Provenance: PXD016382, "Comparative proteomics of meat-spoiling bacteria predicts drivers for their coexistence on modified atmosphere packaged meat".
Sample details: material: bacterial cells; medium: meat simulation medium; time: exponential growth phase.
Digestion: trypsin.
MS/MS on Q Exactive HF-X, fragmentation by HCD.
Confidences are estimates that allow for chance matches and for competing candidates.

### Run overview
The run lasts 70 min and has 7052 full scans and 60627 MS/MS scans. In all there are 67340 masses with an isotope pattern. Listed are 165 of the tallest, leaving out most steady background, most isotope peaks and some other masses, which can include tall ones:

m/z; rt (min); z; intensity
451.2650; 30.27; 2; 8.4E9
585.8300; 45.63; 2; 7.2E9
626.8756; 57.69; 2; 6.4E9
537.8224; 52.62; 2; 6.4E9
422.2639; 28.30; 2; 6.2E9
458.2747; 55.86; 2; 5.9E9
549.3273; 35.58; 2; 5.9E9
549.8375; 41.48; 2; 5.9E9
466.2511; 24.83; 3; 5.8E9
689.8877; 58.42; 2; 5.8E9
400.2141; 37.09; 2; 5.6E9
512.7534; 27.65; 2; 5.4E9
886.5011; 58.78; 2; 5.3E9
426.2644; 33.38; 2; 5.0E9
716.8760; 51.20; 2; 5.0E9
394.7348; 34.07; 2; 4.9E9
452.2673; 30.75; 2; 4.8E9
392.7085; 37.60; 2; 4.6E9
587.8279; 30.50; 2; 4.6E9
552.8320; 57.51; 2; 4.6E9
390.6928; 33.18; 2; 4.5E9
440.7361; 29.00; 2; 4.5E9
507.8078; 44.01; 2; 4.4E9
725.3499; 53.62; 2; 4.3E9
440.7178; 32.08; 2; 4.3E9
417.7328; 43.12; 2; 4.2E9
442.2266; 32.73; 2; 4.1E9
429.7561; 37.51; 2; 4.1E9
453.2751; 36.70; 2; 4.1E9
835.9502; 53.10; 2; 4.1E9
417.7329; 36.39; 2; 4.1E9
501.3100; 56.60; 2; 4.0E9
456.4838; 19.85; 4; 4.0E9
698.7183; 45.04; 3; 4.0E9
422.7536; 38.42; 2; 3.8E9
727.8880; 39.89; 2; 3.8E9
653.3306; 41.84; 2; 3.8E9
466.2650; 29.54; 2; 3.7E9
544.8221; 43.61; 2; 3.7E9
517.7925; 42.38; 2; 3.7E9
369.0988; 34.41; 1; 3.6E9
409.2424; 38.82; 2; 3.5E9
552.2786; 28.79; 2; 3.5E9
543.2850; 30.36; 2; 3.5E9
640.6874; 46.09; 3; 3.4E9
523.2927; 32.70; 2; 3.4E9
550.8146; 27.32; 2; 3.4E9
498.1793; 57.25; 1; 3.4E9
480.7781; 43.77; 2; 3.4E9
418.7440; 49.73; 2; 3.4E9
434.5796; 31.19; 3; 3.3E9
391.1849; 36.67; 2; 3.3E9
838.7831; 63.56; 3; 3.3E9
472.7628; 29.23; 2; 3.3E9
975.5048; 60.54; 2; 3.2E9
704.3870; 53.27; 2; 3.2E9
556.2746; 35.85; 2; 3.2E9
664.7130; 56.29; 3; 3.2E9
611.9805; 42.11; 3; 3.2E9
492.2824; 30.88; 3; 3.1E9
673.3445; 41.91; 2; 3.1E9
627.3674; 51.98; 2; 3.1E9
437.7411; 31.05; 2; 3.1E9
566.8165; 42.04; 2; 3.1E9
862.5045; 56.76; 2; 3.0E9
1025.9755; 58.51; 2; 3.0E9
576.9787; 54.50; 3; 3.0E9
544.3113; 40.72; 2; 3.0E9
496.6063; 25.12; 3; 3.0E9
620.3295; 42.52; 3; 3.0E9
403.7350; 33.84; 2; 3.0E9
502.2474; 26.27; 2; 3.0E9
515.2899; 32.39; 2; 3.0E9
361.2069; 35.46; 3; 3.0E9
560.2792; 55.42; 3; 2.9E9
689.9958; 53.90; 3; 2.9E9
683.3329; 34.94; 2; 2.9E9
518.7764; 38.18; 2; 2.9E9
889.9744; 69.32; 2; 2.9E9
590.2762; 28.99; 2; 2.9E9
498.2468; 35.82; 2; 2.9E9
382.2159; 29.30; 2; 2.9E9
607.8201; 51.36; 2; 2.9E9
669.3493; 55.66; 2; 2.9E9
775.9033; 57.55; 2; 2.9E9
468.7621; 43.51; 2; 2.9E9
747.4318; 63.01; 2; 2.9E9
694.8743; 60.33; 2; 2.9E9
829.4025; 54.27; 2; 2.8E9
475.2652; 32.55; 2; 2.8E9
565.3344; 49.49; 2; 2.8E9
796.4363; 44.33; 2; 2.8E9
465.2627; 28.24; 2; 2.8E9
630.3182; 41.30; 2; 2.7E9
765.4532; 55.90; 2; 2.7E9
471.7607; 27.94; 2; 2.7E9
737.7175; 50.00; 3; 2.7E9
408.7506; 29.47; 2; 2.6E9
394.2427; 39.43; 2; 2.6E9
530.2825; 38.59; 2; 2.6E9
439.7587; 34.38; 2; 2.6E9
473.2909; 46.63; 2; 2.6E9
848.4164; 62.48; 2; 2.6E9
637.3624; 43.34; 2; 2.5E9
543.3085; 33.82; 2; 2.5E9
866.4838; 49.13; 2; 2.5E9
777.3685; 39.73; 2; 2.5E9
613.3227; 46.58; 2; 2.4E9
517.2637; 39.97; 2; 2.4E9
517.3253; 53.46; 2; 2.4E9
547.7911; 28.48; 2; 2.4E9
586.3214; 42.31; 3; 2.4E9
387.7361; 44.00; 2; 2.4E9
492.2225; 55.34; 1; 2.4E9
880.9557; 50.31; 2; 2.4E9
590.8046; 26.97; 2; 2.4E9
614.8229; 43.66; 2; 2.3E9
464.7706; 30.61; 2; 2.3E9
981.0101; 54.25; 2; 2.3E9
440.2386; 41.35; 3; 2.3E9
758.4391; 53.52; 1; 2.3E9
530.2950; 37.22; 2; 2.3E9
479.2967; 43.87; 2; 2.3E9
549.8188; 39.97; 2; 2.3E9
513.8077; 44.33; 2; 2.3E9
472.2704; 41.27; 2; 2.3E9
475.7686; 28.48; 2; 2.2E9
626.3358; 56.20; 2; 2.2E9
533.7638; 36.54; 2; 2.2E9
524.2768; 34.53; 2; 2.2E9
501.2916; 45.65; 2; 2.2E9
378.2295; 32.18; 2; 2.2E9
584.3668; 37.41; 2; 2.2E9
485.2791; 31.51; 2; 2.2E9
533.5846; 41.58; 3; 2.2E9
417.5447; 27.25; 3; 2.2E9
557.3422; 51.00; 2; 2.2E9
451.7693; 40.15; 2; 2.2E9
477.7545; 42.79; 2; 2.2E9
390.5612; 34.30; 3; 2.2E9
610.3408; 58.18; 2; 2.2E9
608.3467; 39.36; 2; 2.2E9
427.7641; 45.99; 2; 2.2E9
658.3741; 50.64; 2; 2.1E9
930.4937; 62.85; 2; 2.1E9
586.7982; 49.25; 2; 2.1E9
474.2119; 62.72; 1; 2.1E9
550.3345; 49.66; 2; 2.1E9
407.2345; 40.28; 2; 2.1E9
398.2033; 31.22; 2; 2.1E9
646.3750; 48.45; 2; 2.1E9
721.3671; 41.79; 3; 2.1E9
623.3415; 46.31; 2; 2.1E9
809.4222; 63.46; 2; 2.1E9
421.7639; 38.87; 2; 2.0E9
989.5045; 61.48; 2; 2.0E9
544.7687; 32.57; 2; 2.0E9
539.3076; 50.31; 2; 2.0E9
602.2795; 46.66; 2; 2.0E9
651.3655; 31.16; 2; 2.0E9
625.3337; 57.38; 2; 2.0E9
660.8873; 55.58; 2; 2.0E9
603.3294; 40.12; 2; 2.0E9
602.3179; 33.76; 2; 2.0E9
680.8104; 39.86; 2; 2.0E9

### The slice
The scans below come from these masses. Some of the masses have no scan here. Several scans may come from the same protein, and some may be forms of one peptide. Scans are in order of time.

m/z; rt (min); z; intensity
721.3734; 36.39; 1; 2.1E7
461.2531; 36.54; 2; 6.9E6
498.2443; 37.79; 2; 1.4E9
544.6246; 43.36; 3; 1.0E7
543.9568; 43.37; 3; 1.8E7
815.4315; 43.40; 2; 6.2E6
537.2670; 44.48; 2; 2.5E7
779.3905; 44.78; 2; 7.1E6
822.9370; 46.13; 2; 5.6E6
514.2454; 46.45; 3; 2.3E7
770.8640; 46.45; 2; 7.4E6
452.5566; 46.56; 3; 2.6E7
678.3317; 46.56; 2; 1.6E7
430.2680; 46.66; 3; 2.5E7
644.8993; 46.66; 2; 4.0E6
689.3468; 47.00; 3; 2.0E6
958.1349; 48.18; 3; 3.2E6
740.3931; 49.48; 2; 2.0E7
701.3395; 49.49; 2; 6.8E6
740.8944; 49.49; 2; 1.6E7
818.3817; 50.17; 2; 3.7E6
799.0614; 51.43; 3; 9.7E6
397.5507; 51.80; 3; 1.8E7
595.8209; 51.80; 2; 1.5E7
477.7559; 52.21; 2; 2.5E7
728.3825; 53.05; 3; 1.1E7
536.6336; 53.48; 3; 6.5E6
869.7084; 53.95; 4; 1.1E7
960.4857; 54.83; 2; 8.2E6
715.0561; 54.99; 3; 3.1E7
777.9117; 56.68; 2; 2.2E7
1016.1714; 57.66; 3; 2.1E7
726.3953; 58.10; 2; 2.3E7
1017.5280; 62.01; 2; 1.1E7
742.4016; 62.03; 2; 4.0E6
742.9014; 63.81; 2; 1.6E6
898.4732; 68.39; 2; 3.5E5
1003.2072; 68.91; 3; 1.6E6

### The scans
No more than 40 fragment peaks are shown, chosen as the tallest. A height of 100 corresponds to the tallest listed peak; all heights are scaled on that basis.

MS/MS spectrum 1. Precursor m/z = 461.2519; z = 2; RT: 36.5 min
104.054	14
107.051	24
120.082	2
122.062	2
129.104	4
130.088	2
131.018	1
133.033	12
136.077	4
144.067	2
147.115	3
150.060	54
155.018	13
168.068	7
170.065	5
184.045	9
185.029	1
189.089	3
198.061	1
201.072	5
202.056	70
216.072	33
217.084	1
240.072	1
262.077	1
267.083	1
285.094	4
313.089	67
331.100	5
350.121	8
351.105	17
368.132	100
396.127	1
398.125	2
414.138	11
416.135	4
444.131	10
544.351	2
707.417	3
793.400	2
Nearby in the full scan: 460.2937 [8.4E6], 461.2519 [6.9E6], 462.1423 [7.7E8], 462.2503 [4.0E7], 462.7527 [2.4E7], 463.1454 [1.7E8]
Possible sequences:
1. KMSEWLK (0.90)
Explained peaks: 104.054 [immonium M], 129.104 [y1-H2O], 147.115 [y1], 130.088 [y1-NH3], 793.400 [y6]

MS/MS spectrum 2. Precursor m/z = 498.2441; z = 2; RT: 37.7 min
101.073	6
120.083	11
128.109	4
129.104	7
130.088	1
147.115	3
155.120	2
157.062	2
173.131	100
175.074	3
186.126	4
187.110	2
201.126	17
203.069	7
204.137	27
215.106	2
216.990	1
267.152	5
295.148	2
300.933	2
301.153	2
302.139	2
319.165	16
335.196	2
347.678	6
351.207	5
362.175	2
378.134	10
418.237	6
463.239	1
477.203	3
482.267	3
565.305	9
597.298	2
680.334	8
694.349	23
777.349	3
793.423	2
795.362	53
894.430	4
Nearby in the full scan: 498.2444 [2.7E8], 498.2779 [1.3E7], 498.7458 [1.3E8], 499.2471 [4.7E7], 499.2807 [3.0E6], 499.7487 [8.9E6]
Possible sequences:
1. DSVDFDIGK (0.55)
2. DSVDFIDGK (0.10)
These differ by one swap of neighbours.
Explained peaks (best match): 204.137 [y2], 694.349 [y6], 120.083 [immonium F], 378.134 [internal DFD], 203.069 [b2], 129.104 [y1-H2O], 347.678 [y6 2+], 186.126 [y2-H2O], 147.115 [y1], 477.203 [internal VDFD], 175.074 [a2], 362.175 [internal VDF], 793.423 [y7], 302.139 [b3], 187.110 [y2-NH3], 130.088 [y1-NH3]

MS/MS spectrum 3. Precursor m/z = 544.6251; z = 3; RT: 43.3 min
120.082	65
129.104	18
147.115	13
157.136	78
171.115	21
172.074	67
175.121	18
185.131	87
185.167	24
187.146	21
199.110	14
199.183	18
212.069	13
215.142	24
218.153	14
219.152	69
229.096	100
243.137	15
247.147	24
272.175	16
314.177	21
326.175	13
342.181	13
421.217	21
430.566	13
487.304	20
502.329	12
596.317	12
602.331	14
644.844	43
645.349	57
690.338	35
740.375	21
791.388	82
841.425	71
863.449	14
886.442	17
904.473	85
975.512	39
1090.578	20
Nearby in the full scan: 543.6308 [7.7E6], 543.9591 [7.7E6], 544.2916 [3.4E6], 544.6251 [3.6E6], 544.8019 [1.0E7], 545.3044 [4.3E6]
Possible sequences:
1. NGGLPTGGLNFDSKPR with an M+2 precursor (0.99)
Explained peaks: 229.096 [b3], 172.074 [b2], 120.082 [immonium F], 645.349 [y12 2+ isotope], 644.844 [y12 2+], 1090.578 [y10], 487.304 [y4], 175.121 [y1], 272.175 [y2], 863.449 [y7], 602.331 [y5], 212.069 [b3-NH3], 342.181 [b4], 596.317 [y11 2+]

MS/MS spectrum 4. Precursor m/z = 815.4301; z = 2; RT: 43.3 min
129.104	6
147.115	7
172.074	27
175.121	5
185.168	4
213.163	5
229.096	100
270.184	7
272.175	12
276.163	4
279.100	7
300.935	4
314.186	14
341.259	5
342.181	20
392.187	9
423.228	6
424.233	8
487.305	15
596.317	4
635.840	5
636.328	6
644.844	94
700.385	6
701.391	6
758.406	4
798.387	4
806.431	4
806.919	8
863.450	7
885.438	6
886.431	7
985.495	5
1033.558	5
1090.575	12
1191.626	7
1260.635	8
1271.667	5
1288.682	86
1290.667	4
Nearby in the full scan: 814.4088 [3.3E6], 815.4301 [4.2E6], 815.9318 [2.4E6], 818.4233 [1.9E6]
Possible sequences:
1. NGGLPTGGLNFDSKPR (0.99)
Explained peaks: 229.096 [b3], 644.844 [y12 2+], 1288.682 [y12], 172.074 [b2], 342.181 [b4], 487.305 [y4], 314.186 [a4], 272.175 [y2], 1090.575 [y10], 806.919 [precursor-NH3 2+], 863.450 [y7], 1191.626 [y11], 701.391 [y13 2+], 636.328 [y12-NH3 2+], 1033.558 [y9], 175.121 [y1], 635.840 [y12-H2O 2+], 806.431 [precursor-H2O 2+], 596.317 [y11 2+], 758.406 [y15 2+]

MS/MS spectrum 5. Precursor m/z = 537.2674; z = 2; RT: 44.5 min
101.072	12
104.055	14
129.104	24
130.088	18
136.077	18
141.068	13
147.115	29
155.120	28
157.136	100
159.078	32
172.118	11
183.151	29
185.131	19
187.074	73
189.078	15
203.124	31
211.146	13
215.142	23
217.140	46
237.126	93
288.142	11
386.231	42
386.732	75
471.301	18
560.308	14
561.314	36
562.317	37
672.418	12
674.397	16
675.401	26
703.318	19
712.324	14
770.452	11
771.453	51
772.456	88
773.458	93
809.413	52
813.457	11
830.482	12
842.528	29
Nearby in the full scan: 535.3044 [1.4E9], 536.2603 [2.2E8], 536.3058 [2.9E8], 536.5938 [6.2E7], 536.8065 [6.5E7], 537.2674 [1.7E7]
Possible sequences:
1. TYGLEDTFK (0.90)
Explained peaks: 237.126 [a2], 809.413 [y7], 147.115 [y1], 129.104 [y1-H2O], 136.077 [immonium Y], 130.088 [y1-NH3]

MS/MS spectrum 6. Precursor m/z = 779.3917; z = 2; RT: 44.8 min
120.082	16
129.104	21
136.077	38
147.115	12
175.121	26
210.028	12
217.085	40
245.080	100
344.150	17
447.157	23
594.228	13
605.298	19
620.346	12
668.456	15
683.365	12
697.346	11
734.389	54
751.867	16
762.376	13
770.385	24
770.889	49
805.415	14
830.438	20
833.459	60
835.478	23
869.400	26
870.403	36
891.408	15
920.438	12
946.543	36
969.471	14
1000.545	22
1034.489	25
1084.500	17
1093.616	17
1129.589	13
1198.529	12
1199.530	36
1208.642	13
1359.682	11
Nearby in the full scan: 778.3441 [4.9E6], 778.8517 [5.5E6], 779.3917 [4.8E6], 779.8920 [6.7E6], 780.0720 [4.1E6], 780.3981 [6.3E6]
Possible sequences:
1. EGYDFLVNTDTKR (0.99)
Explained peaks: 833.459 [y7], 734.389 [y6], 136.077 [immonium Y], 946.543 [y8], 175.121 [y1], 770.385 [precursor-H2O 2+], 447.157 [b4-H2O], 1093.616 [y9], 120.082 [immonium F], 594.228 [b5-H2O], 1208.642 [y10], 620.346 [y5]
Probable second peptide in the scan: QATEEGLFNLSGHR/2 at m/z 779.89, with 683.365 [y6], 830.438 [y7], 1000.545 [y9], 1129.589 [y10], 1359.682 [y12]

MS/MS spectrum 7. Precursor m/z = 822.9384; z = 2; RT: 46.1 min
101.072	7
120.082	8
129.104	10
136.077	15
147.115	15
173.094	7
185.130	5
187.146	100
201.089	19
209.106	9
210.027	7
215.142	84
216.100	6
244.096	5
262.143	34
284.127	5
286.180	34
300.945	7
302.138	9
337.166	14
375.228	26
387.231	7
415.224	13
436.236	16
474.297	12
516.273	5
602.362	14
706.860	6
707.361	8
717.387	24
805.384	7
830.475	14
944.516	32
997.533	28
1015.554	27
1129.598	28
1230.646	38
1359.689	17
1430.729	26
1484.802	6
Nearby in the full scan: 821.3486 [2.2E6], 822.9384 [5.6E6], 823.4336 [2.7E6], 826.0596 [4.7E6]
Possible sequences:
1. TLAETNANLDQVIDK (0.99)
Explained peaks: 187.146 [a2], 215.142 [b2], 1230.646 [y11], 286.180 [b3], 262.143 [y2], 944.516 [y8], 1129.598 [y10], 1015.554 [y9], 375.228 [y3], 1430.729 [y13], 717.387 [y6], 201.089 [internal AE], 1359.689 [y12], 147.115 [y1], 830.475 [y7], 602.362 [y5], 415.224 [b4], 474.297 [y4], 129.104 [y1-H2O], 302.138 [internal AET], 707.361 [y13-NH3 2+], 173.094 [internal AE-CO], 387.231 [a4], 101.072 [immonium Q], 706.860 [y13-H2O 2+], 216.100 [internal TN], 185.130 [internal LA], 516.273 [b5], 244.096 [internal DQ], 284.127 [internal AET-H2O]

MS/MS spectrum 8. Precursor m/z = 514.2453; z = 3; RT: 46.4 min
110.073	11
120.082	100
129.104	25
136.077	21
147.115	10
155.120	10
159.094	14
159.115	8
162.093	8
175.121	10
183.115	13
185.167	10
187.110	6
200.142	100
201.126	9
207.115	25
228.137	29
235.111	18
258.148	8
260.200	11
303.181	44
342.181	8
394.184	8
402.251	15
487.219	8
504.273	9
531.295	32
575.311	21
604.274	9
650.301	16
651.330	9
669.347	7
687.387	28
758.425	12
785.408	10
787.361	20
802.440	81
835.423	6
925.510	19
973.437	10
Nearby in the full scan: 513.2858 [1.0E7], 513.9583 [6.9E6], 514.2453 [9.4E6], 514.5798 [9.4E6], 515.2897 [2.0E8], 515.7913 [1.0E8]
Possible sequences:
1. FSVAYWHTMDQR (0.99)
Explained peaks: 120.082 [immonium F], 303.181 [y2], 207.115 [a2], 136.077 [immonium Y], 787.361 [y6], 235.111 [b2], 650.301 [y5], 159.094 [immonium W], 110.073 [immonium H], 175.121 [y1], 973.437 [y7], 604.274 [y9 2+], 258.148 [internal SVA], 394.184 [y6 2+], 487.219 [y7 2+]
Probable second peptide in the scan: LM(+15.99)HGLTLAGVELNR/3 at m/z 513.96, with 402.251 [y3], 531.295 [y4], 669.347 [b6], 687.387 [y6], 758.425 [y7]

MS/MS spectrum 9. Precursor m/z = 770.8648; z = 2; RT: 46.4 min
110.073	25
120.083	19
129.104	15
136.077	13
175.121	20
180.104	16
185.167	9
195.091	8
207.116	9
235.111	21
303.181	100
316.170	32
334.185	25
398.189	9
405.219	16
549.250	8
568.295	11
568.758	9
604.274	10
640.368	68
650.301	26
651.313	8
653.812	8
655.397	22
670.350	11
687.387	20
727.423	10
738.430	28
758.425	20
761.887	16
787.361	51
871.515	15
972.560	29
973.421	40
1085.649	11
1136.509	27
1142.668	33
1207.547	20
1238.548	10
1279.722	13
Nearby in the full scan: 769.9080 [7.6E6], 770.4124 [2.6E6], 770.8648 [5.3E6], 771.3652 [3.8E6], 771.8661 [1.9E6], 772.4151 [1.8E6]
The same neutral mass as scan 8, at another charge and at about the same time. The peaks in common include scan 8's b2, y1, y2, y5, y6 and y9 2+.
Possible sequences:
1. FSVAYWHTMDQR (0.99)
Explained peaks: 303.181 [y2], 787.361 [y6], 316.170 [b3-H2O], 1136.509 [y8], 650.301 [y5], 110.073 [immonium H], 235.111 [b2], 1207.547 [y9], 175.121 [y1], 120.083 [immonium F], 405.219 [b4], 136.077 [immonium Y], 1238.548 [b10], 604.274 [y9 2+], 207.116 [a2], 568.758 [y8 2+], 653.812 [y10 2+], 549.250 [y4]
Probable second peptide in the scan: LM(+15.99)HGLTLAGVELNR/2 at m/z 770.43, with 398.189 [b3], 568.295 [b5], 687.387 [y6], 758.425 [y7], 871.515 [y8], 972.560 [y9], 1085.649 [y10], 1142.668 [y11], 1279.722 [y12]

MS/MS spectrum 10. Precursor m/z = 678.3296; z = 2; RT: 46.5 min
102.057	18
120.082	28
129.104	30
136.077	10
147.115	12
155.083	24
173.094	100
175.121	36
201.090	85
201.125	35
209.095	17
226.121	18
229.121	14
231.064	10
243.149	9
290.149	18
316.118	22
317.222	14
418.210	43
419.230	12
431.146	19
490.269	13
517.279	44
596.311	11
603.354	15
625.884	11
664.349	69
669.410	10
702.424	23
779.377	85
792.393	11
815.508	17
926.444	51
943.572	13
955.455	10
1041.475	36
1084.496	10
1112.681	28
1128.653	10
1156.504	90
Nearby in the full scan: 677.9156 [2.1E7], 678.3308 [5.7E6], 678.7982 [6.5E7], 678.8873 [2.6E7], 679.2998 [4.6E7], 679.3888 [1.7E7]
Possible sequences:
1. TGIEYFAFHDR (0.90)
Explained peaks: 175.121 [y1], 120.082 [immonium F], 102.057 [immonium E], 290.149 [y2], 792.393 [y6], 136.077 [immonium Y], 1084.496 [y8], 955.455 [y7]
Probable second peptide in the scan: DIGQQIVLAGSAGK/2 at m/z 678.89, with 147.115 [y1], 229.121 [b2], 419.230 [y5], 490.269 [y6], 603.354 [y7], 702.424 [y8], 815.508 [y9], 943.572 [y10], 1128.653 [y12]

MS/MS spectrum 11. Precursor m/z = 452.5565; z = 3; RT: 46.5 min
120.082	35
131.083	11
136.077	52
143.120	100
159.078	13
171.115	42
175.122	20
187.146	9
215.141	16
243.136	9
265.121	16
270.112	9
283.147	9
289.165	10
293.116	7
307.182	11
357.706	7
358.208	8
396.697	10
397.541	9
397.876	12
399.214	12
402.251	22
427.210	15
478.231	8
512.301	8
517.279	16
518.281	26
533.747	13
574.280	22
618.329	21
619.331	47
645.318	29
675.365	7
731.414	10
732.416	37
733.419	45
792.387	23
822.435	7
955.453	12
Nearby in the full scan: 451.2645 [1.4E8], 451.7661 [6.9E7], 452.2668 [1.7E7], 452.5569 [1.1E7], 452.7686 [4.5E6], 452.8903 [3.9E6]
The same neutral mass as scan 10, at another charge and at about the same time. The peaks in common include scan 10's y1, y6 and y7.
Possible sequences:
1. TGIEYFAFHDR (0.99)
Explained peaks: 136.077 [immonium Y], 120.082 [immonium F], 645.318 [y5], 792.387 [y6], 574.280 [y4], 175.122 [y1], 427.210 [y3], 533.747 [y8-H2O 2+], 159.078 [b2], 955.453 [y7], 131.083 [a2], 396.697 [y6 2+], 478.231 [y7 2+]
Probable second peptide in the scan: GILTDLGGR/2 at m/z 451.26, with 171.115 [b2], 289.165 [y3], 402.251 [y4], 517.279 [y5], 618.329 [y6], 731.414 [y7]

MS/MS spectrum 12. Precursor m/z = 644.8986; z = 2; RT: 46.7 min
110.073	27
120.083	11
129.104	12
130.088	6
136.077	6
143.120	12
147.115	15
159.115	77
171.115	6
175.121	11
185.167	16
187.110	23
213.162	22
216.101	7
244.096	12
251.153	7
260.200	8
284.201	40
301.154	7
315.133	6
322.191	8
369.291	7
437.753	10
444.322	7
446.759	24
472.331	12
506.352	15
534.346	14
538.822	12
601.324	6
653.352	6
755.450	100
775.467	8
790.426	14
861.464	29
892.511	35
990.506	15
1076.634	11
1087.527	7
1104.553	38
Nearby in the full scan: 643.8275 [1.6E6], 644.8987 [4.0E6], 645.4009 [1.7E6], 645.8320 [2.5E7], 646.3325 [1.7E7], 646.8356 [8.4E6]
Possible sequences:
1. LVAIHPADIIAR (0.99)
Explained peaks: 755.450 [y7], 284.201 [b3], 892.511 [y8], 110.073 [immonium H], 446.759 [y8 2+], 213.162 [b2], 185.167 [a2], 506.352 [a5], 534.346 [b5], 538.822 [y10 2+], 472.331 [y4], 143.120 [internal VA-CO], 175.121 [y1], 1076.634 [y10], 437.753 [y8-H2O 2+], 322.191 [internal AIH], 251.153 [internal IH], 171.115 [internal VA]

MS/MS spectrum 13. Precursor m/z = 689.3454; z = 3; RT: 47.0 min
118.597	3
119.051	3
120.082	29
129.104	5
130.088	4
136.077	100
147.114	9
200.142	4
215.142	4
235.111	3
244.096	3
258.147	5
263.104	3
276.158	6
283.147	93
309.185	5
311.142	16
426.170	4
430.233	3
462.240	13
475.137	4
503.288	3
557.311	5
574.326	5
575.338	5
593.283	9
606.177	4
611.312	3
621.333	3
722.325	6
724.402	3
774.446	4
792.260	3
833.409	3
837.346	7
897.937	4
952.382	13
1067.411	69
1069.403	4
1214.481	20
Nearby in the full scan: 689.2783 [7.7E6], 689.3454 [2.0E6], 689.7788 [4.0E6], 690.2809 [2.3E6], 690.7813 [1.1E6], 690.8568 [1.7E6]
Possible sequences:
1. TGIEYFAFHDRDLAPEGK (0.60)
Explained peaks: 136.077 [immonium Y], 120.082 [immonium F], 147.114 [y1], 129.104 [y1-H2O], 897.937 [y15 2+], 130.088 [y1-NH3], 430.233 [y4], 833.409 [y14 2+]

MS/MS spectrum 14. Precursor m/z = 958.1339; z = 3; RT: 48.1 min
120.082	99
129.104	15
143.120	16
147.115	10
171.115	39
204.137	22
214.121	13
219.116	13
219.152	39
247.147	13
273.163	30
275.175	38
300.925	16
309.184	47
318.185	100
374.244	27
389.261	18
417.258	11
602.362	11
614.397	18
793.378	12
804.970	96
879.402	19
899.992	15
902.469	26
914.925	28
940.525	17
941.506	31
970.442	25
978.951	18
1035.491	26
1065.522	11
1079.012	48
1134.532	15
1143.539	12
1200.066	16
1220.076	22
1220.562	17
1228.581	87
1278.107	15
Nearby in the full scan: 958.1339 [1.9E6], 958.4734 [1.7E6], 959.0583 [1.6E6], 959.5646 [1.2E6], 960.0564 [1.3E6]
Possible sequences:
1. VAFVGNQSLQAGDGYHYYNADEVVAGK (0.99)
Explained peaks: 318.185 [b3], 120.082 [immonium F], 1079.012 [y20 2+], 171.115 [b2], 219.152 [internal FV-CO], 275.175 [y3], 914.925 [y17 2+], 374.244 [y4], 902.469 [y9], 1035.491 [y19 2+], 970.442 [y18-NH3 2+], 204.137 [y2], 879.402 [y16 2+], 978.951 [y18 2+], 389.261 [a4], 143.120 [a2], 1200.066 [y22 2+], 1134.532 [y21-NH3 2+], 1278.107 [y24 2+], 129.104 [y1-H2O], 247.147 [internal FV], 219.116 [internal AF], 793.378 [y14 2+], 602.362 [y6], 417.258 [b4], 147.115 [y1]

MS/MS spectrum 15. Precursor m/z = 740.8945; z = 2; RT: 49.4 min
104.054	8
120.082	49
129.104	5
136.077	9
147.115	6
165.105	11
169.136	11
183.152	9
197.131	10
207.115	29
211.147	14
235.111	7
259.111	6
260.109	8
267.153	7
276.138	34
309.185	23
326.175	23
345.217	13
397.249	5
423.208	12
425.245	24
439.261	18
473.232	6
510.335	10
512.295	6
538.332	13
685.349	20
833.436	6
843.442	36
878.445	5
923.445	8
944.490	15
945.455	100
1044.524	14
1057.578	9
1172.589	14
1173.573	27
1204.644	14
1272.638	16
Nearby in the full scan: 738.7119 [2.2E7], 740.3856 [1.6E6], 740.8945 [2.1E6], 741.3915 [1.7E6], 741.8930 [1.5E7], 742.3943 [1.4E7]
Possible sequences:
1. FQFLTPQSEVQR with an M+1 precursor (0.90)
Explained peaks: 120.082 [immonium F], 843.442 [y7], 276.138 [b2], 944.490 [y8], 1204.644 [y10], 423.208 [b3], 1057.578 [y9], 259.111 [b2-NH3]

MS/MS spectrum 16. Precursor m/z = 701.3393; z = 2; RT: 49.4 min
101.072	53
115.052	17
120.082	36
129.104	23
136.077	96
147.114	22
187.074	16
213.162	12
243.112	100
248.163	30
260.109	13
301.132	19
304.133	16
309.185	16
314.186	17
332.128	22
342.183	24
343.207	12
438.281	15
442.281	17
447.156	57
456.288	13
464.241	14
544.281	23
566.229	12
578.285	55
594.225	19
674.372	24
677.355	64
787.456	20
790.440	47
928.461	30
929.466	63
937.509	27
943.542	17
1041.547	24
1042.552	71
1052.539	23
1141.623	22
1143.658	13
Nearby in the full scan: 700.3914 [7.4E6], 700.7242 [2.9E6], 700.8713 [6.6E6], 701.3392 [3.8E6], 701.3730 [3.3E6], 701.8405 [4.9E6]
Against scan 6, the neutral mass is about 156.10 Da lighter. Shifted by that mass: that scan's y5 to 464.241 (y4 here), y6 to 578.285 (y5 here), y7 to 677.355 (y6 here), y8 to 790.440 (y7 here), y9 to 937.509 (y8 here).
Possible sequences:
1. EGYDFLVNTDTK (0.99)
Explained peaks: 136.077 [immonium Y], 677.355 [y6], 447.156 [b4-H2O], 578.285 [y5], 790.440 [y7], 120.082 [immonium F], 248.163 [y2], 937.509 [y8], 1052.539 [y9], 129.104 [y1-H2O], 332.128 [b3-H2O], 147.114 [y1], 594.225 [b5-H2O], 187.074 [b2], 464.241 [y4], 213.162 [internal LV]

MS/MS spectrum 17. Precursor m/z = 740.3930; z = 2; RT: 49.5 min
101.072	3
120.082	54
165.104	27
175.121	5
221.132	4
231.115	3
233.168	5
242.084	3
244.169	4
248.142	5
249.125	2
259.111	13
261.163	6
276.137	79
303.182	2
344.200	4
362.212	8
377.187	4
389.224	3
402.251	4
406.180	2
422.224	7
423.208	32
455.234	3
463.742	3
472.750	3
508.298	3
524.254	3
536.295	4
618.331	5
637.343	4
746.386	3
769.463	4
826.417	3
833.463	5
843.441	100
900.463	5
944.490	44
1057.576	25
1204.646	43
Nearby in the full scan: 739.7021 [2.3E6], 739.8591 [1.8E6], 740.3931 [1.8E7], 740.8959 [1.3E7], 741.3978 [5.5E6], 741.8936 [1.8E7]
Possible sequences:
1. FQFLTPQSEVQR (0.99)
Explained peaks: 843.441 [y7], 276.137 [b2], 120.082 [immonium F], 944.490 [y8], 1204.646 [y10], 423.208 [b3], 1057.576 [y9], 259.111 [b2-NH3], 362.212 [internal FLT], 422.224 [y7 2+], 261.163 [internal FL], 175.121 [y1], 618.331 [y5], 233.168 [internal FL-CO], 248.142 [a2], 344.200 [internal FLT-H2O], 637.343 [b5], 536.295 [b4], 402.251 [y3], 472.750 [y8 2+], 508.298 [a4], 389.224 [internal QFL], 826.417 [y7-NH3], 463.742 [y8-H2O 2+], 101.072 [immonium Q], 746.386 [y6], 406.180 [b3-NH3], 303.182 [y2]

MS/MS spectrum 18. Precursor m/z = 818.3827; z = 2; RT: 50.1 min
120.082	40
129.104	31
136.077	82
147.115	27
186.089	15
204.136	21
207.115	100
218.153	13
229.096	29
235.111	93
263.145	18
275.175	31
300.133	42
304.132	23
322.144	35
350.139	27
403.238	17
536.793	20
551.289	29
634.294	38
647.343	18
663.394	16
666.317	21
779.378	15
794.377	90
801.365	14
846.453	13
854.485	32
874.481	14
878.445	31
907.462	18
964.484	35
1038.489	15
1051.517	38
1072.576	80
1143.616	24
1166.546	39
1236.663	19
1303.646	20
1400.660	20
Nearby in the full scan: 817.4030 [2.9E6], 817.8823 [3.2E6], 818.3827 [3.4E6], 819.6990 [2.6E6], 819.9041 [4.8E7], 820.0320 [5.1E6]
Possible sequences:
1. YASFDSGIGADFEAGK with an M+1 precursor (0.99)
Explained peaks: 207.115 [a2], 235.111 [b2], 794.377 [y8], 136.077 [immonium Y], 120.082 [immonium F], 1166.546 [y12], 1051.517 [y11], 964.484 [y10], 322.144 [b3], 129.104 [y1-H2O], 275.175 [y3], 551.289 [y5], 350.139 [internal SFD], 147.115 [y1], 304.132 [b3-H2O], 204.136 [y2], 666.317 [y6], 1400.660 [y14], 907.462 [y9]

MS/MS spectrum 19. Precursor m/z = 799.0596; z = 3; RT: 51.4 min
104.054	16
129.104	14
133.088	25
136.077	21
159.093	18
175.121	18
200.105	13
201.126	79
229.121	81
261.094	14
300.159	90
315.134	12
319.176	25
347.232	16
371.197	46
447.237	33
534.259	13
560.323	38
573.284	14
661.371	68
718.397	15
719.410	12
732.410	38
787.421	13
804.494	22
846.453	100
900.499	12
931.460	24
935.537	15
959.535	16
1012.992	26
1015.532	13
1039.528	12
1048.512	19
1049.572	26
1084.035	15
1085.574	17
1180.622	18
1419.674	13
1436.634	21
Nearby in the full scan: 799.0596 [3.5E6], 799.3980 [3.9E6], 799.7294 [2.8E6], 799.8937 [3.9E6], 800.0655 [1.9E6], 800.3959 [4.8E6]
Possible sequences:
1. DLAAYAENKTDDEINATLQSGR (0.99)
Explained peaks: 846.453 [y8], 300.159 [b3], 229.121 [b2], 201.126 [a2], 661.371 [y6], 371.197 [b4], 560.323 [y5], 732.410 [y7], 447.237 [y4], 1012.992 [y18 2+], 319.176 [y3], 931.460 [y17 2+], 1436.634 [b13], 136.077 [immonium Y], 1048.512 [y19 2+], 175.121 [y1], 959.535 [y9], 1084.035 [y20 2+], 534.259 [b5], 315.134 [internal AEN]
Probable second peptide in the scan: SAMEMNMSTVAVTVK/2 at m/z 799.89, with 347.232 [y3], 804.494 [y8], 935.537 [y9], 1049.572 [y10], 1180.622 [y11]

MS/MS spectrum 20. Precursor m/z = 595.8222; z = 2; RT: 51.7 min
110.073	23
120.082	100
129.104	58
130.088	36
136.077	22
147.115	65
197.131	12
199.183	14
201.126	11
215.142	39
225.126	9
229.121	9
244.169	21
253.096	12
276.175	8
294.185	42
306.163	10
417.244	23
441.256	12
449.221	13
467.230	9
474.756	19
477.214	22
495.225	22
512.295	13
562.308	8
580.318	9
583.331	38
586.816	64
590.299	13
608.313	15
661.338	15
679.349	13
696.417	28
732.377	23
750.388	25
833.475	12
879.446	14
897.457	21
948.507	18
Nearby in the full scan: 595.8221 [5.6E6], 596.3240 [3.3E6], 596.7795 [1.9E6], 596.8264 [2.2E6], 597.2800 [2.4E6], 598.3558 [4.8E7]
Possible sequences:
1. ELDHIAAFFK (0.99)
Explained peaks: 120.082 [immonium F], 147.115 [y1], 586.816 [precursor-H2O 2+], 129.104 [y1-H2O], 294.185 [y2], 215.142 [a2], 583.331 [y5], 130.088 [y1-NH3], 696.417 [y6], 750.388 [b7], 417.244 [y7 2+], 732.377 [b7-H2O], 110.073 [immonium H], 477.214 [b4-H2O], 495.225 [b4], 897.457 [b8], 474.756 [y8 2+], 948.507 [y8], 661.338 [b6-H2O], 608.313 [b5], 879.446 [b8-H2O], 512.295 [y4], 590.299 [b5-H2O], 679.349 [b6], 441.256 [y3], 253.096 [internal DH], 833.475 [y7], 201.126 [internal LD-CO], 467.230 [a4], 225.126 [b2-H2O], 580.318 [a5], 229.121 [internal LD], 276.175 [y2-H2O]

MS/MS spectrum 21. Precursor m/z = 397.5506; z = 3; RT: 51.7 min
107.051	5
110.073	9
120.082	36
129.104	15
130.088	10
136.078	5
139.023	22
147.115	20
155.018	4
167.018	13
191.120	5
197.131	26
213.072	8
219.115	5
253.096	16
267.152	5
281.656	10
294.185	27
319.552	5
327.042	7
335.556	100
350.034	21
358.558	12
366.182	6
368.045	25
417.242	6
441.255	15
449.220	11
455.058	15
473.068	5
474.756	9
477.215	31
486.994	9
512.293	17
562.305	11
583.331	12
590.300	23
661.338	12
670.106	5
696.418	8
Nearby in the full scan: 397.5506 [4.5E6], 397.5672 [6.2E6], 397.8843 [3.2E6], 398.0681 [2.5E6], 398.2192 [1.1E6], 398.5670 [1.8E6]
Same neutral mass as scan 20, at another charge and at about the same time. The peaks in common include that scan's y1, y2, y3, y4, y5, y6, y7 2+ and y8 2+.
Possible sequences:
1. ELDHIAAFFK (0.99)
Explained peaks: 120.082 [immonium F], 477.215 [b4-H2O], 294.185 [y2], 590.300 [b5-H2O], 147.115 [y1], 512.293 [y4], 253.096 [internal DH], 441.255 [y3], 129.104 [y1-H2O], 661.338 [b6-H2O], 583.331 [y5], 130.088 [y1-NH3], 474.756 [y8 2+], 110.073 [immonium H], 696.418 [y6], 417.242 [y7 2+], 366.182 [internal LDH], 219.115 [internal AF], 191.120 [internal AF-CO]

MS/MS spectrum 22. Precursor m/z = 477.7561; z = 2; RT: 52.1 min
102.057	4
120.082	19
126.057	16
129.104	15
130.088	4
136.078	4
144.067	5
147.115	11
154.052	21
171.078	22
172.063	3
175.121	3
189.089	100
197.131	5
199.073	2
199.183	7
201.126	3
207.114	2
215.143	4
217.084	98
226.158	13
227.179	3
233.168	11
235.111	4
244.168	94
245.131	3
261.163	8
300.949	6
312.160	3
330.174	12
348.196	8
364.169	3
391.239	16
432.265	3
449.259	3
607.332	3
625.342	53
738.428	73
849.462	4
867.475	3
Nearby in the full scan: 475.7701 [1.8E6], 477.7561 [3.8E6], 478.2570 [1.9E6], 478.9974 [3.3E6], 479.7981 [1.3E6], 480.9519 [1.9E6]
Possible sequences:
1. SELFSFPK (0.99)
Explained peaks: 189.089 [a2], 217.084 [b2], 244.168 [y2], 738.428 [y6], 625.342 [y5], 120.082 [immonium F], 391.239 [y3], 129.104 [y1-H2O], 226.158 [y2-H2O], 233.168 [internal LF-CO], 147.115 [y1], 261.163 [internal LF], 348.196 [internal LFS], 235.111 [internal FS], 102.057 [immonium E], 130.088 [y1-NH3], 849.462 [y7-H2O], 607.332 [y5-H2O], 312.160 [b3-H2O], 867.475 [y7], 245.131 [internal FP], 199.073 [b2-H2O], 207.114 [internal FS-CO]

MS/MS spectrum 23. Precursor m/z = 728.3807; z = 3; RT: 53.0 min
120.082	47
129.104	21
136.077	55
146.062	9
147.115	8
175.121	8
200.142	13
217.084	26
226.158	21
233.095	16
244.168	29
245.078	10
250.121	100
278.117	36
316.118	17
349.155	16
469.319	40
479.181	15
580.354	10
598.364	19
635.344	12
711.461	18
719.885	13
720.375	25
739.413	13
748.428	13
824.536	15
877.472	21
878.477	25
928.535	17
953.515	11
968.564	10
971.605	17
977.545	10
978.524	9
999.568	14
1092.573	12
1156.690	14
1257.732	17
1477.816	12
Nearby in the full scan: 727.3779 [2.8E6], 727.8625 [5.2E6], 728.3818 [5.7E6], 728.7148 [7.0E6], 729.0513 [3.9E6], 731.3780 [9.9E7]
Possible sequences:
1. NYADEIGYTGQFLIEPKPK (0.99)
Explained peaks: 250.121 [a2], 136.077 [immonium Y], 120.082 [immonium F], 469.319 [y4], 278.117 [b2], 244.168 [y2], 129.104 [y1-H2O], 226.158 [y2-H2O], 598.364 [y5], 971.605 [y8], 316.118 [internal ADE], 1257.732 [y11], 349.155 [b3], 824.536 [y7], 1156.690 [y10], 739.413 [y13 2+], 1477.816 [y13], 953.515 [y17 2+], 245.078 [internal DE], 580.354 [y5-H2O], 147.115 [y1]
Probable second peptide in the scan: TDFDVELTSAGTAK/2 at m/z 727.86, with 217.084 [b2], 479.181 [b4], 635.344 [y7], 748.428 [y8], 877.472 [y9]

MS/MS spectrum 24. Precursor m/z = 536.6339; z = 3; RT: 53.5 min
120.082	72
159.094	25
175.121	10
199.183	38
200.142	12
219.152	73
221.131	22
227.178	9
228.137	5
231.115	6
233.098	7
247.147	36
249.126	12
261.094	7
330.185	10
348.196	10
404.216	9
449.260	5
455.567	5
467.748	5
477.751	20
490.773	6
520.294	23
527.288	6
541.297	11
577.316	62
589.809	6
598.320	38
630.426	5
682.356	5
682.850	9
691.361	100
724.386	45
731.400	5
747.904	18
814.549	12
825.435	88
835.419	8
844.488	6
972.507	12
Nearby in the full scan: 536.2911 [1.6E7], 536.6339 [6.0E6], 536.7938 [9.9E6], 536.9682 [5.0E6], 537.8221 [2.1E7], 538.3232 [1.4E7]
Possible sequences:
1. LLWNTSSLFTNRR (0.99)
Explained peaks: 691.361 [y11 2+], 120.082 [immonium F], 598.320 [y10 2+], 199.183 [a2], 159.094 [immonium W], 221.131 [internal FT-CO], 747.904 [y12 2+], 249.126 [internal FT], 541.297 [y9 2+], 175.121 [y1], 682.850 [y11-NH3 2+], 227.178 [b2], 589.809 [y10-NH3 2+], 490.773 [y8 2+], 231.115 [internal FT-H2O], 682.356 [y11-H2O 2+]
Probable second peptide in the scan: VFTFGPTFR/2 at m/z 536.29, with 247.147 [b2], 348.196 [b3], 520.294 [y4], 577.316 [y5], 724.386 [y6], 825.435 [y7], 972.507 [y8]

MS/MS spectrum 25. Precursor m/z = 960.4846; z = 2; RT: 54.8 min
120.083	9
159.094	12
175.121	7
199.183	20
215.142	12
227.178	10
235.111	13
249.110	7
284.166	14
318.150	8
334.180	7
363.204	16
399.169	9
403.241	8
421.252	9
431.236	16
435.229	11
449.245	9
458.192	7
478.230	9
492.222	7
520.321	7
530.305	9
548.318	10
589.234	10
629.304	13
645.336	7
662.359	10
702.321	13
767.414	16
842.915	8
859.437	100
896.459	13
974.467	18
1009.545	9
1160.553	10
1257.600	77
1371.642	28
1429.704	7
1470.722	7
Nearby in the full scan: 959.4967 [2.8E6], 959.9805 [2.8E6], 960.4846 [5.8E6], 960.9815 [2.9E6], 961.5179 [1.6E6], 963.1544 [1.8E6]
Possible sequences:
1. LTSFVNPWDPNAVDTSR with an M+1 precursor (0.99)
Explained peaks: 859.437 [y8], 1257.600 [y11], 1371.642 [y12], 974.467 [y9], 363.204 [y3], 431.236 [b4-H2O], 284.166 [b3-H2O], 235.111 [internal SF], 629.304 [y11 2+], 159.094 [immonium W], 215.142 [b2], 435.229 [internal TSFV], 662.359 [b6], 1160.553 [y10], 548.318 [b5], 478.230 [y4], 120.083 [immonium F], 530.305 [b5-H2O], 399.169 [internal PWD], 449.245 [b4], 421.252 [a4], 175.121 [y1], 334.180 [internal SFV], 520.321 [a5], 1470.722 [y13], 645.336 [b6-NH3]

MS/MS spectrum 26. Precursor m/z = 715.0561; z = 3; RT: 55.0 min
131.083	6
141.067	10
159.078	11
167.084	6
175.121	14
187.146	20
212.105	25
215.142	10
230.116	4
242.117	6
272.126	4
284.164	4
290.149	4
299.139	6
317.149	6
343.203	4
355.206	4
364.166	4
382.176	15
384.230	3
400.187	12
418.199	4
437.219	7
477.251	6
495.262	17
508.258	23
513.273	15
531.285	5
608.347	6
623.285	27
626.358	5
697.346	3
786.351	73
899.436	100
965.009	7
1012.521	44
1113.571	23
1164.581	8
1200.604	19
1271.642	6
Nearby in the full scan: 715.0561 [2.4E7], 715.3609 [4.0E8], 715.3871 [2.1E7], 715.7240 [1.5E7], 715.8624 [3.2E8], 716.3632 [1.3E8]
Possible sequences:
1. TLAETNANLDQVIDKIEQK (0.60)
Explained peaks: 1012.521 [y18-H2O 2+], 187.146 [a2], 215.142 [b2], 965.009 [y17 2+]

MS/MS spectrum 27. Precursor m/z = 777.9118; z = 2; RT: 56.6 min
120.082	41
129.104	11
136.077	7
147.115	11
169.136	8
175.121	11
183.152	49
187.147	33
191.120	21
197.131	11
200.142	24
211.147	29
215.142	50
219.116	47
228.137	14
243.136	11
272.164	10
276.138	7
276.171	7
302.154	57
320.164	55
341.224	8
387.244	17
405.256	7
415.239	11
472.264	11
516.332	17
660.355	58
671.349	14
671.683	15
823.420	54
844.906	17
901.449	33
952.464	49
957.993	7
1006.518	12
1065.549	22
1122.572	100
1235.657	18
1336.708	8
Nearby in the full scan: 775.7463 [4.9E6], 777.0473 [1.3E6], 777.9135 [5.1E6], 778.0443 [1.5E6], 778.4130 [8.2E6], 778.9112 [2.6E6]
Possible sequences:
1. FATIGLEYPTWTR (0.99)
Explained peaks: 1122.572 [y9], 660.355 [y5], 302.154 [b3-H2O], 320.164 [b3], 823.420 [y6], 215.142 [internal TI], 952.464 [y7], 219.116 [b2], 120.082 [immonium F], 187.147 [internal TI-CO], 1065.549 [y8], 191.120 [a2], 1235.657 [y10], 415.239 [b4-H2O], 175.121 [y1], 243.136 [internal LE], 472.264 [b5-H2O], 197.131 [internal TI-H2O], 272.164 [internal TIG], 1336.708 [y11], 136.077 [immonium Y], 276.171 [y2]

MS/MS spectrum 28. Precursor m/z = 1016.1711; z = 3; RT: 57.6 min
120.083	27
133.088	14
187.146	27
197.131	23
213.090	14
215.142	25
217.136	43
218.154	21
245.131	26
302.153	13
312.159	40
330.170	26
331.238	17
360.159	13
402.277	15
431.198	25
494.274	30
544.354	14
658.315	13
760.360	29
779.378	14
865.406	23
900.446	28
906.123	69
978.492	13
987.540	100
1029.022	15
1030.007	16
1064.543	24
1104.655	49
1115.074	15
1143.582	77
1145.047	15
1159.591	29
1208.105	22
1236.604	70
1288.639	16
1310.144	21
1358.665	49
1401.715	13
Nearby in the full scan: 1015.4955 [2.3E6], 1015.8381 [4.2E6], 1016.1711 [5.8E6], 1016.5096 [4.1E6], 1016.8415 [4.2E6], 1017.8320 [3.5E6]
Possible sequences:
1. LTDPFGEGTATRPWDIEGDPNTMAAALAK with an M+1 precursor (0.99)
Explained peaks: 987.540 [y10], 1143.582 [y22 2+], 1236.604 [y24 2+], 906.123 [y26 3+], 1358.665 [y26 2+], 217.136 [internal PF-CO], 312.159 [b3-H2O], 494.274 [y10 2+], 1159.591 [y12], 760.360 [b7], 900.446 [y17 2+], 120.083 [immonium F], 187.146 [a2], 245.131 [internal PF], 330.170 [b3], 215.142 [b2], 431.198 [internal PFGE], 1064.543 [y20 2+], 197.131 [b2-H2O], 1208.105 [y23 2+], 218.154 [y2], 1310.144 [y25 2+], 331.238 [y3], 1288.639 [y13], 1115.074 [y21 2+], 402.277 [y4], 1029.022 [y19 2+], 544.354 [y6], 213.090 [internal DP], 978.492 [y18 2+], 1401.715 [y14], 302.153 [internal PFG], 360.159 [internal DPF]

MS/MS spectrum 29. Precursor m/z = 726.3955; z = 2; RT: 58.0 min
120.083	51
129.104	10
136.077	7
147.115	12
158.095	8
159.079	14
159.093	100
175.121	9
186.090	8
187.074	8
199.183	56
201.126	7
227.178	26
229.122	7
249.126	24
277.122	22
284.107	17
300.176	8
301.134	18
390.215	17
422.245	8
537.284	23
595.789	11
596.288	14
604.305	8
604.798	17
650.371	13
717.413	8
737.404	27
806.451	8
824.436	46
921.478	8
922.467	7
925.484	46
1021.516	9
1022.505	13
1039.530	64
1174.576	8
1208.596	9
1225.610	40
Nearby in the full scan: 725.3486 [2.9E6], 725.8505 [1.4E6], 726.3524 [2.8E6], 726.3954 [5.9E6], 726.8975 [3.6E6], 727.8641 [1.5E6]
Possible sequences:
1. LLWNTSSLFTNR (0.99)
Explained peaks: 159.093 [immonium W], 1039.530 [y9], 199.183 [a2], 120.083 [immonium F], 824.436 [y7], 925.484 [y8], 1225.610 [y10], 737.404 [y6], 227.178 [b2], 249.126 [internal FT], 537.284 [y4], 301.134 [internal WN], 604.798 [y10-NH3 2+], 390.215 [y3], 650.371 [y5], 1022.505 [y9-NH3], 175.121 [y1], 1021.516 [y9-H2O], 158.095 [y1-NH3], 604.305 [y10-H2O 2+], 300.176 [internal LW], 201.126 [internal SL]

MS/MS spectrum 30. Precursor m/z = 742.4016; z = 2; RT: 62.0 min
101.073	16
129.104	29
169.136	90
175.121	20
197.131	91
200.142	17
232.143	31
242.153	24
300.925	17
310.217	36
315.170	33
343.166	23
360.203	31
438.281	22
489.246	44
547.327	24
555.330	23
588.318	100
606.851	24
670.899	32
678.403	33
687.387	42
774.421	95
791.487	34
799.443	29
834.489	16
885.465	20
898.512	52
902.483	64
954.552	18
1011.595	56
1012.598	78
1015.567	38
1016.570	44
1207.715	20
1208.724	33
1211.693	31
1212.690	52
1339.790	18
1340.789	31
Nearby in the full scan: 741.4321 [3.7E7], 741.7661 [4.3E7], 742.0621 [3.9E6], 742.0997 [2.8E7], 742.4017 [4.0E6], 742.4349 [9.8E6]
Possible sequences:
1. STLNNYIFSVLGR (0.90)
Explained peaks: 791.487 [y7], 678.403 [y6], 232.143 [y2], 175.121 [y1], 954.552 [y8]
Probable second peptide in the scan: KISNIQDVLPVLQSVVEQGR/3 at m/z 741.43, with 360.203 [y3], 489.246 [y4], 588.318 [y5], 687.387 [y6], 774.421 [y7], 799.443 [b7], 898.512 [b8], 902.483 [y8], 1011.595 [b9], 1015.567 [y9], 1207.715 [b11], 1211.693 [y11]

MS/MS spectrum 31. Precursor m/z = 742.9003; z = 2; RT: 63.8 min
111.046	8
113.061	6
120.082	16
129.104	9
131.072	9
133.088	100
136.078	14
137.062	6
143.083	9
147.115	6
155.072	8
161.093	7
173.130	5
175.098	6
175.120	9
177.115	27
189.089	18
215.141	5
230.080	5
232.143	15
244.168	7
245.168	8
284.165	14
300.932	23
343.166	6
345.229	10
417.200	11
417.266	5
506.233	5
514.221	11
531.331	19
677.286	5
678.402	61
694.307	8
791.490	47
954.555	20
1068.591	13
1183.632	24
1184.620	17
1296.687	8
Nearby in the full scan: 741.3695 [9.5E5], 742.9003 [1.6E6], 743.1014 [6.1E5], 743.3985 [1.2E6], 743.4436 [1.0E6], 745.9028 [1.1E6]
Relative to scan 30, this peptide measures about 1.00 Da heavier. Shared peaks include scan 30's y1, y2, y6, y7 and y8.
Possible sequences:
1. STLN(+0.98)NYIFSVLGR (0.99)
Explained peaks: 678.402 [y6], 791.490 [y7], 1183.632 [y10], 954.555 [y8], 531.331 [y5], 189.089 [b2], 120.082 [immonium F], 232.143 [y2], 284.165 [b3-H2O], 136.078 [immonium Y], 1068.591 [y9], 417.200 [b4], 514.221 [b5-NH3], 345.229 [y3], 175.120 [y1], 1296.687 [y11], 694.307 [b6], 161.093 [a2], 343.166 [internal LN(+0.98)N], 506.233 [internal LN(+0.98)NY], 677.286 [b6-NH3], 230.080 [internal N(+0.98)N], 215.141 [internal TL]

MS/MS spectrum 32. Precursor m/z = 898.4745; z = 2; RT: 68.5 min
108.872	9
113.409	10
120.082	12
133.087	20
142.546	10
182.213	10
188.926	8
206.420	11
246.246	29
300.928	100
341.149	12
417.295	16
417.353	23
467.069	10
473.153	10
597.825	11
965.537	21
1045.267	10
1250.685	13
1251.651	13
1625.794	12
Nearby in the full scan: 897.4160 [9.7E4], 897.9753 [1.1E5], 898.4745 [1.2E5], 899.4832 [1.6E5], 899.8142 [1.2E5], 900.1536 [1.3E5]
Possible sequences: unidentified

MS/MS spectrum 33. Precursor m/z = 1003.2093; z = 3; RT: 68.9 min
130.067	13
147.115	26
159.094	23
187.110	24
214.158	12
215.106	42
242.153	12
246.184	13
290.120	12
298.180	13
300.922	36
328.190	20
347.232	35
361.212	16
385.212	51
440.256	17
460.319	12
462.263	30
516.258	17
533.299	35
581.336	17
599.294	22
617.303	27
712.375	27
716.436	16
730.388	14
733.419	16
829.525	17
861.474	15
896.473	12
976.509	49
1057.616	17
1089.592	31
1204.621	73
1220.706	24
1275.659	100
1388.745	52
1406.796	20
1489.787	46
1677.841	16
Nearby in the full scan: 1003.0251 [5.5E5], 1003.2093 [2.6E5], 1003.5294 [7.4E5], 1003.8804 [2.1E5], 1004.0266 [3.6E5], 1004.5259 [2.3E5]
Possible sequences:
1. QILSDKEIEGAETWSVYDLLQQISLK with an M+1 precursor (0.90)
Explained peaks: 347.232 [y3], 147.115 [y1], 1220.706 [y10], 159.094 [immonium W], 1406.796 [y12], 829.525 [y7], 716.436 [y6], 460.319 [y4], 242.153 [b2], 214.158 [a2]

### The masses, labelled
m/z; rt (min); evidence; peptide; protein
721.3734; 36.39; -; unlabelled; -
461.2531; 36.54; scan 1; KMSEWLK; xylA
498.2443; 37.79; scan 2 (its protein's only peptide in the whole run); DSVDFDIGK (uncertain); HTH cro/C1-type domain-containing protein (A0A1Z5AXG1), if the peptide is right (rests on one peptide)
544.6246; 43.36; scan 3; NGGLPTGGLNFDSKPR with an M+2 precursor; xylA
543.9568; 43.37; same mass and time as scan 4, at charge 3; NGGLPTGGLNFDSKPR; xylA
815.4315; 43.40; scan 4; NGGLPTGGLNFDSKPR; xylA
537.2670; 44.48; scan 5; TYGLEDTFK; xylA
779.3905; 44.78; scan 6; EGYDFLVNTDTKR; xylA
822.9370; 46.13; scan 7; TLAETNANLDQVIDK; xylA
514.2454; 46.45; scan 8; FSVAYWHTMDQR; xylA
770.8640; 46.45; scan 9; FSVAYWHTMDQR; xylA
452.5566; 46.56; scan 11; TGIEYFAFHDR; xylA
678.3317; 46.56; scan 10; TGIEYFAFHDR; xylA
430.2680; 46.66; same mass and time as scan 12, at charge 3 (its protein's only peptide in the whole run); LVAIHPADIIAR; Probable peptidoglycan glycosyltransferase FtsW (A0AB35G0G7) (rests on one peptide)
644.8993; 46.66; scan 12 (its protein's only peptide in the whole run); LVAIHPADIIAR; Probable peptidoglycan glycosyltransferase FtsW (A0AB35G0G7) (rests on one peptide)
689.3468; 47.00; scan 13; TGIEYFAFHDRDLAPEGK (uncertain); xylA, if the peptide is right
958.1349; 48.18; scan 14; VAFVGNQSLQAGDGYHYYNADEVVAGK; xylA
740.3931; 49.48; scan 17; FQFLTPQSEVQR; asp1
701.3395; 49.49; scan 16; EGYDFLVNTDTK; xylA
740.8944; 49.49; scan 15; FQFLTPQSEVQR with an M+1 precursor; asp1
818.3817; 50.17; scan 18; YASFDSGIGADFEAGK with an M+1 precursor; xylA
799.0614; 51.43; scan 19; DLAAYAENKTDDEINATLQSGR; xylA
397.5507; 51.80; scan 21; ELDHIAAFFK; xylA
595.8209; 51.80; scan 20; ELDHIAAFFK; xylA
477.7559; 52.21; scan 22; SELFSFPK; xylA
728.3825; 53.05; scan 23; NYADEIGYTGQFLIEPKPK; xylA
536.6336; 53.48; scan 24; LLWNTSSLFTNRR; xylA
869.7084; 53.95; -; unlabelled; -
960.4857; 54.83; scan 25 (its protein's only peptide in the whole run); LTSFVNPWDPNAVDTSR with an M+1 precursor; Probable peptidoglycan glycosyltransferase FtsW (A0AB35G0G7) (rests on one peptide)
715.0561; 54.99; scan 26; TLAETNANLDQVIDKIEQK (uncertain); xylA, if the peptide is right
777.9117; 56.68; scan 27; FATIGLEYPTWTR; asp1
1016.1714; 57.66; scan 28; LTDPFGEGTATRPWDIEGDPNTMAAALAK with an M+1 precursor; xylA
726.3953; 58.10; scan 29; LLWNTSSLFTNR; xylA
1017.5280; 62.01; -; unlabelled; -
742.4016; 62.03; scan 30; STLNNYIFSVLGR; xylA
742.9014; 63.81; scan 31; STLN(+0.98)NYIFSVLGR; xylA
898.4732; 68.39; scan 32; unlabelled; -
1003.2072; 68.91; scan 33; QILSDKEIEGAETWSVYDLLQQISLK with an M+1 precursor; asp1

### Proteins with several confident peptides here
- Scans 1, 3, 4, 5, 6, 7, 8, 9, 10, 11, 14, 16, 18, 19, 20, 21, 22, 23, 24, 28, 29, 30 and 31: 18 peptides of Xylose isomerase (xylA, A0ABS7V105). These scans cover residues 2-84, 95-105, 113-127, 139-151, 194-216, 220-238, 258-266, 330-345, 389-404, 409-430 and 436-448 of its 448 residues. Scans 13 and 26 may belong here too.
- Scans 12 and 25: 2 peptides of Probable peptidoglycan glycosyltransferase FtsW (KII88_06900, A0AB35G0G7). These scans cover residues 225-241 and 379-390 of its 394 residues.
- Scans 15, 17, 27 and 33: 3 peptides of Accessory Sec system protein Asp1 (asp1, A0AB35FZ20). These scans cover residues 49-74, 108-120 and 376-387 of its 492 residues.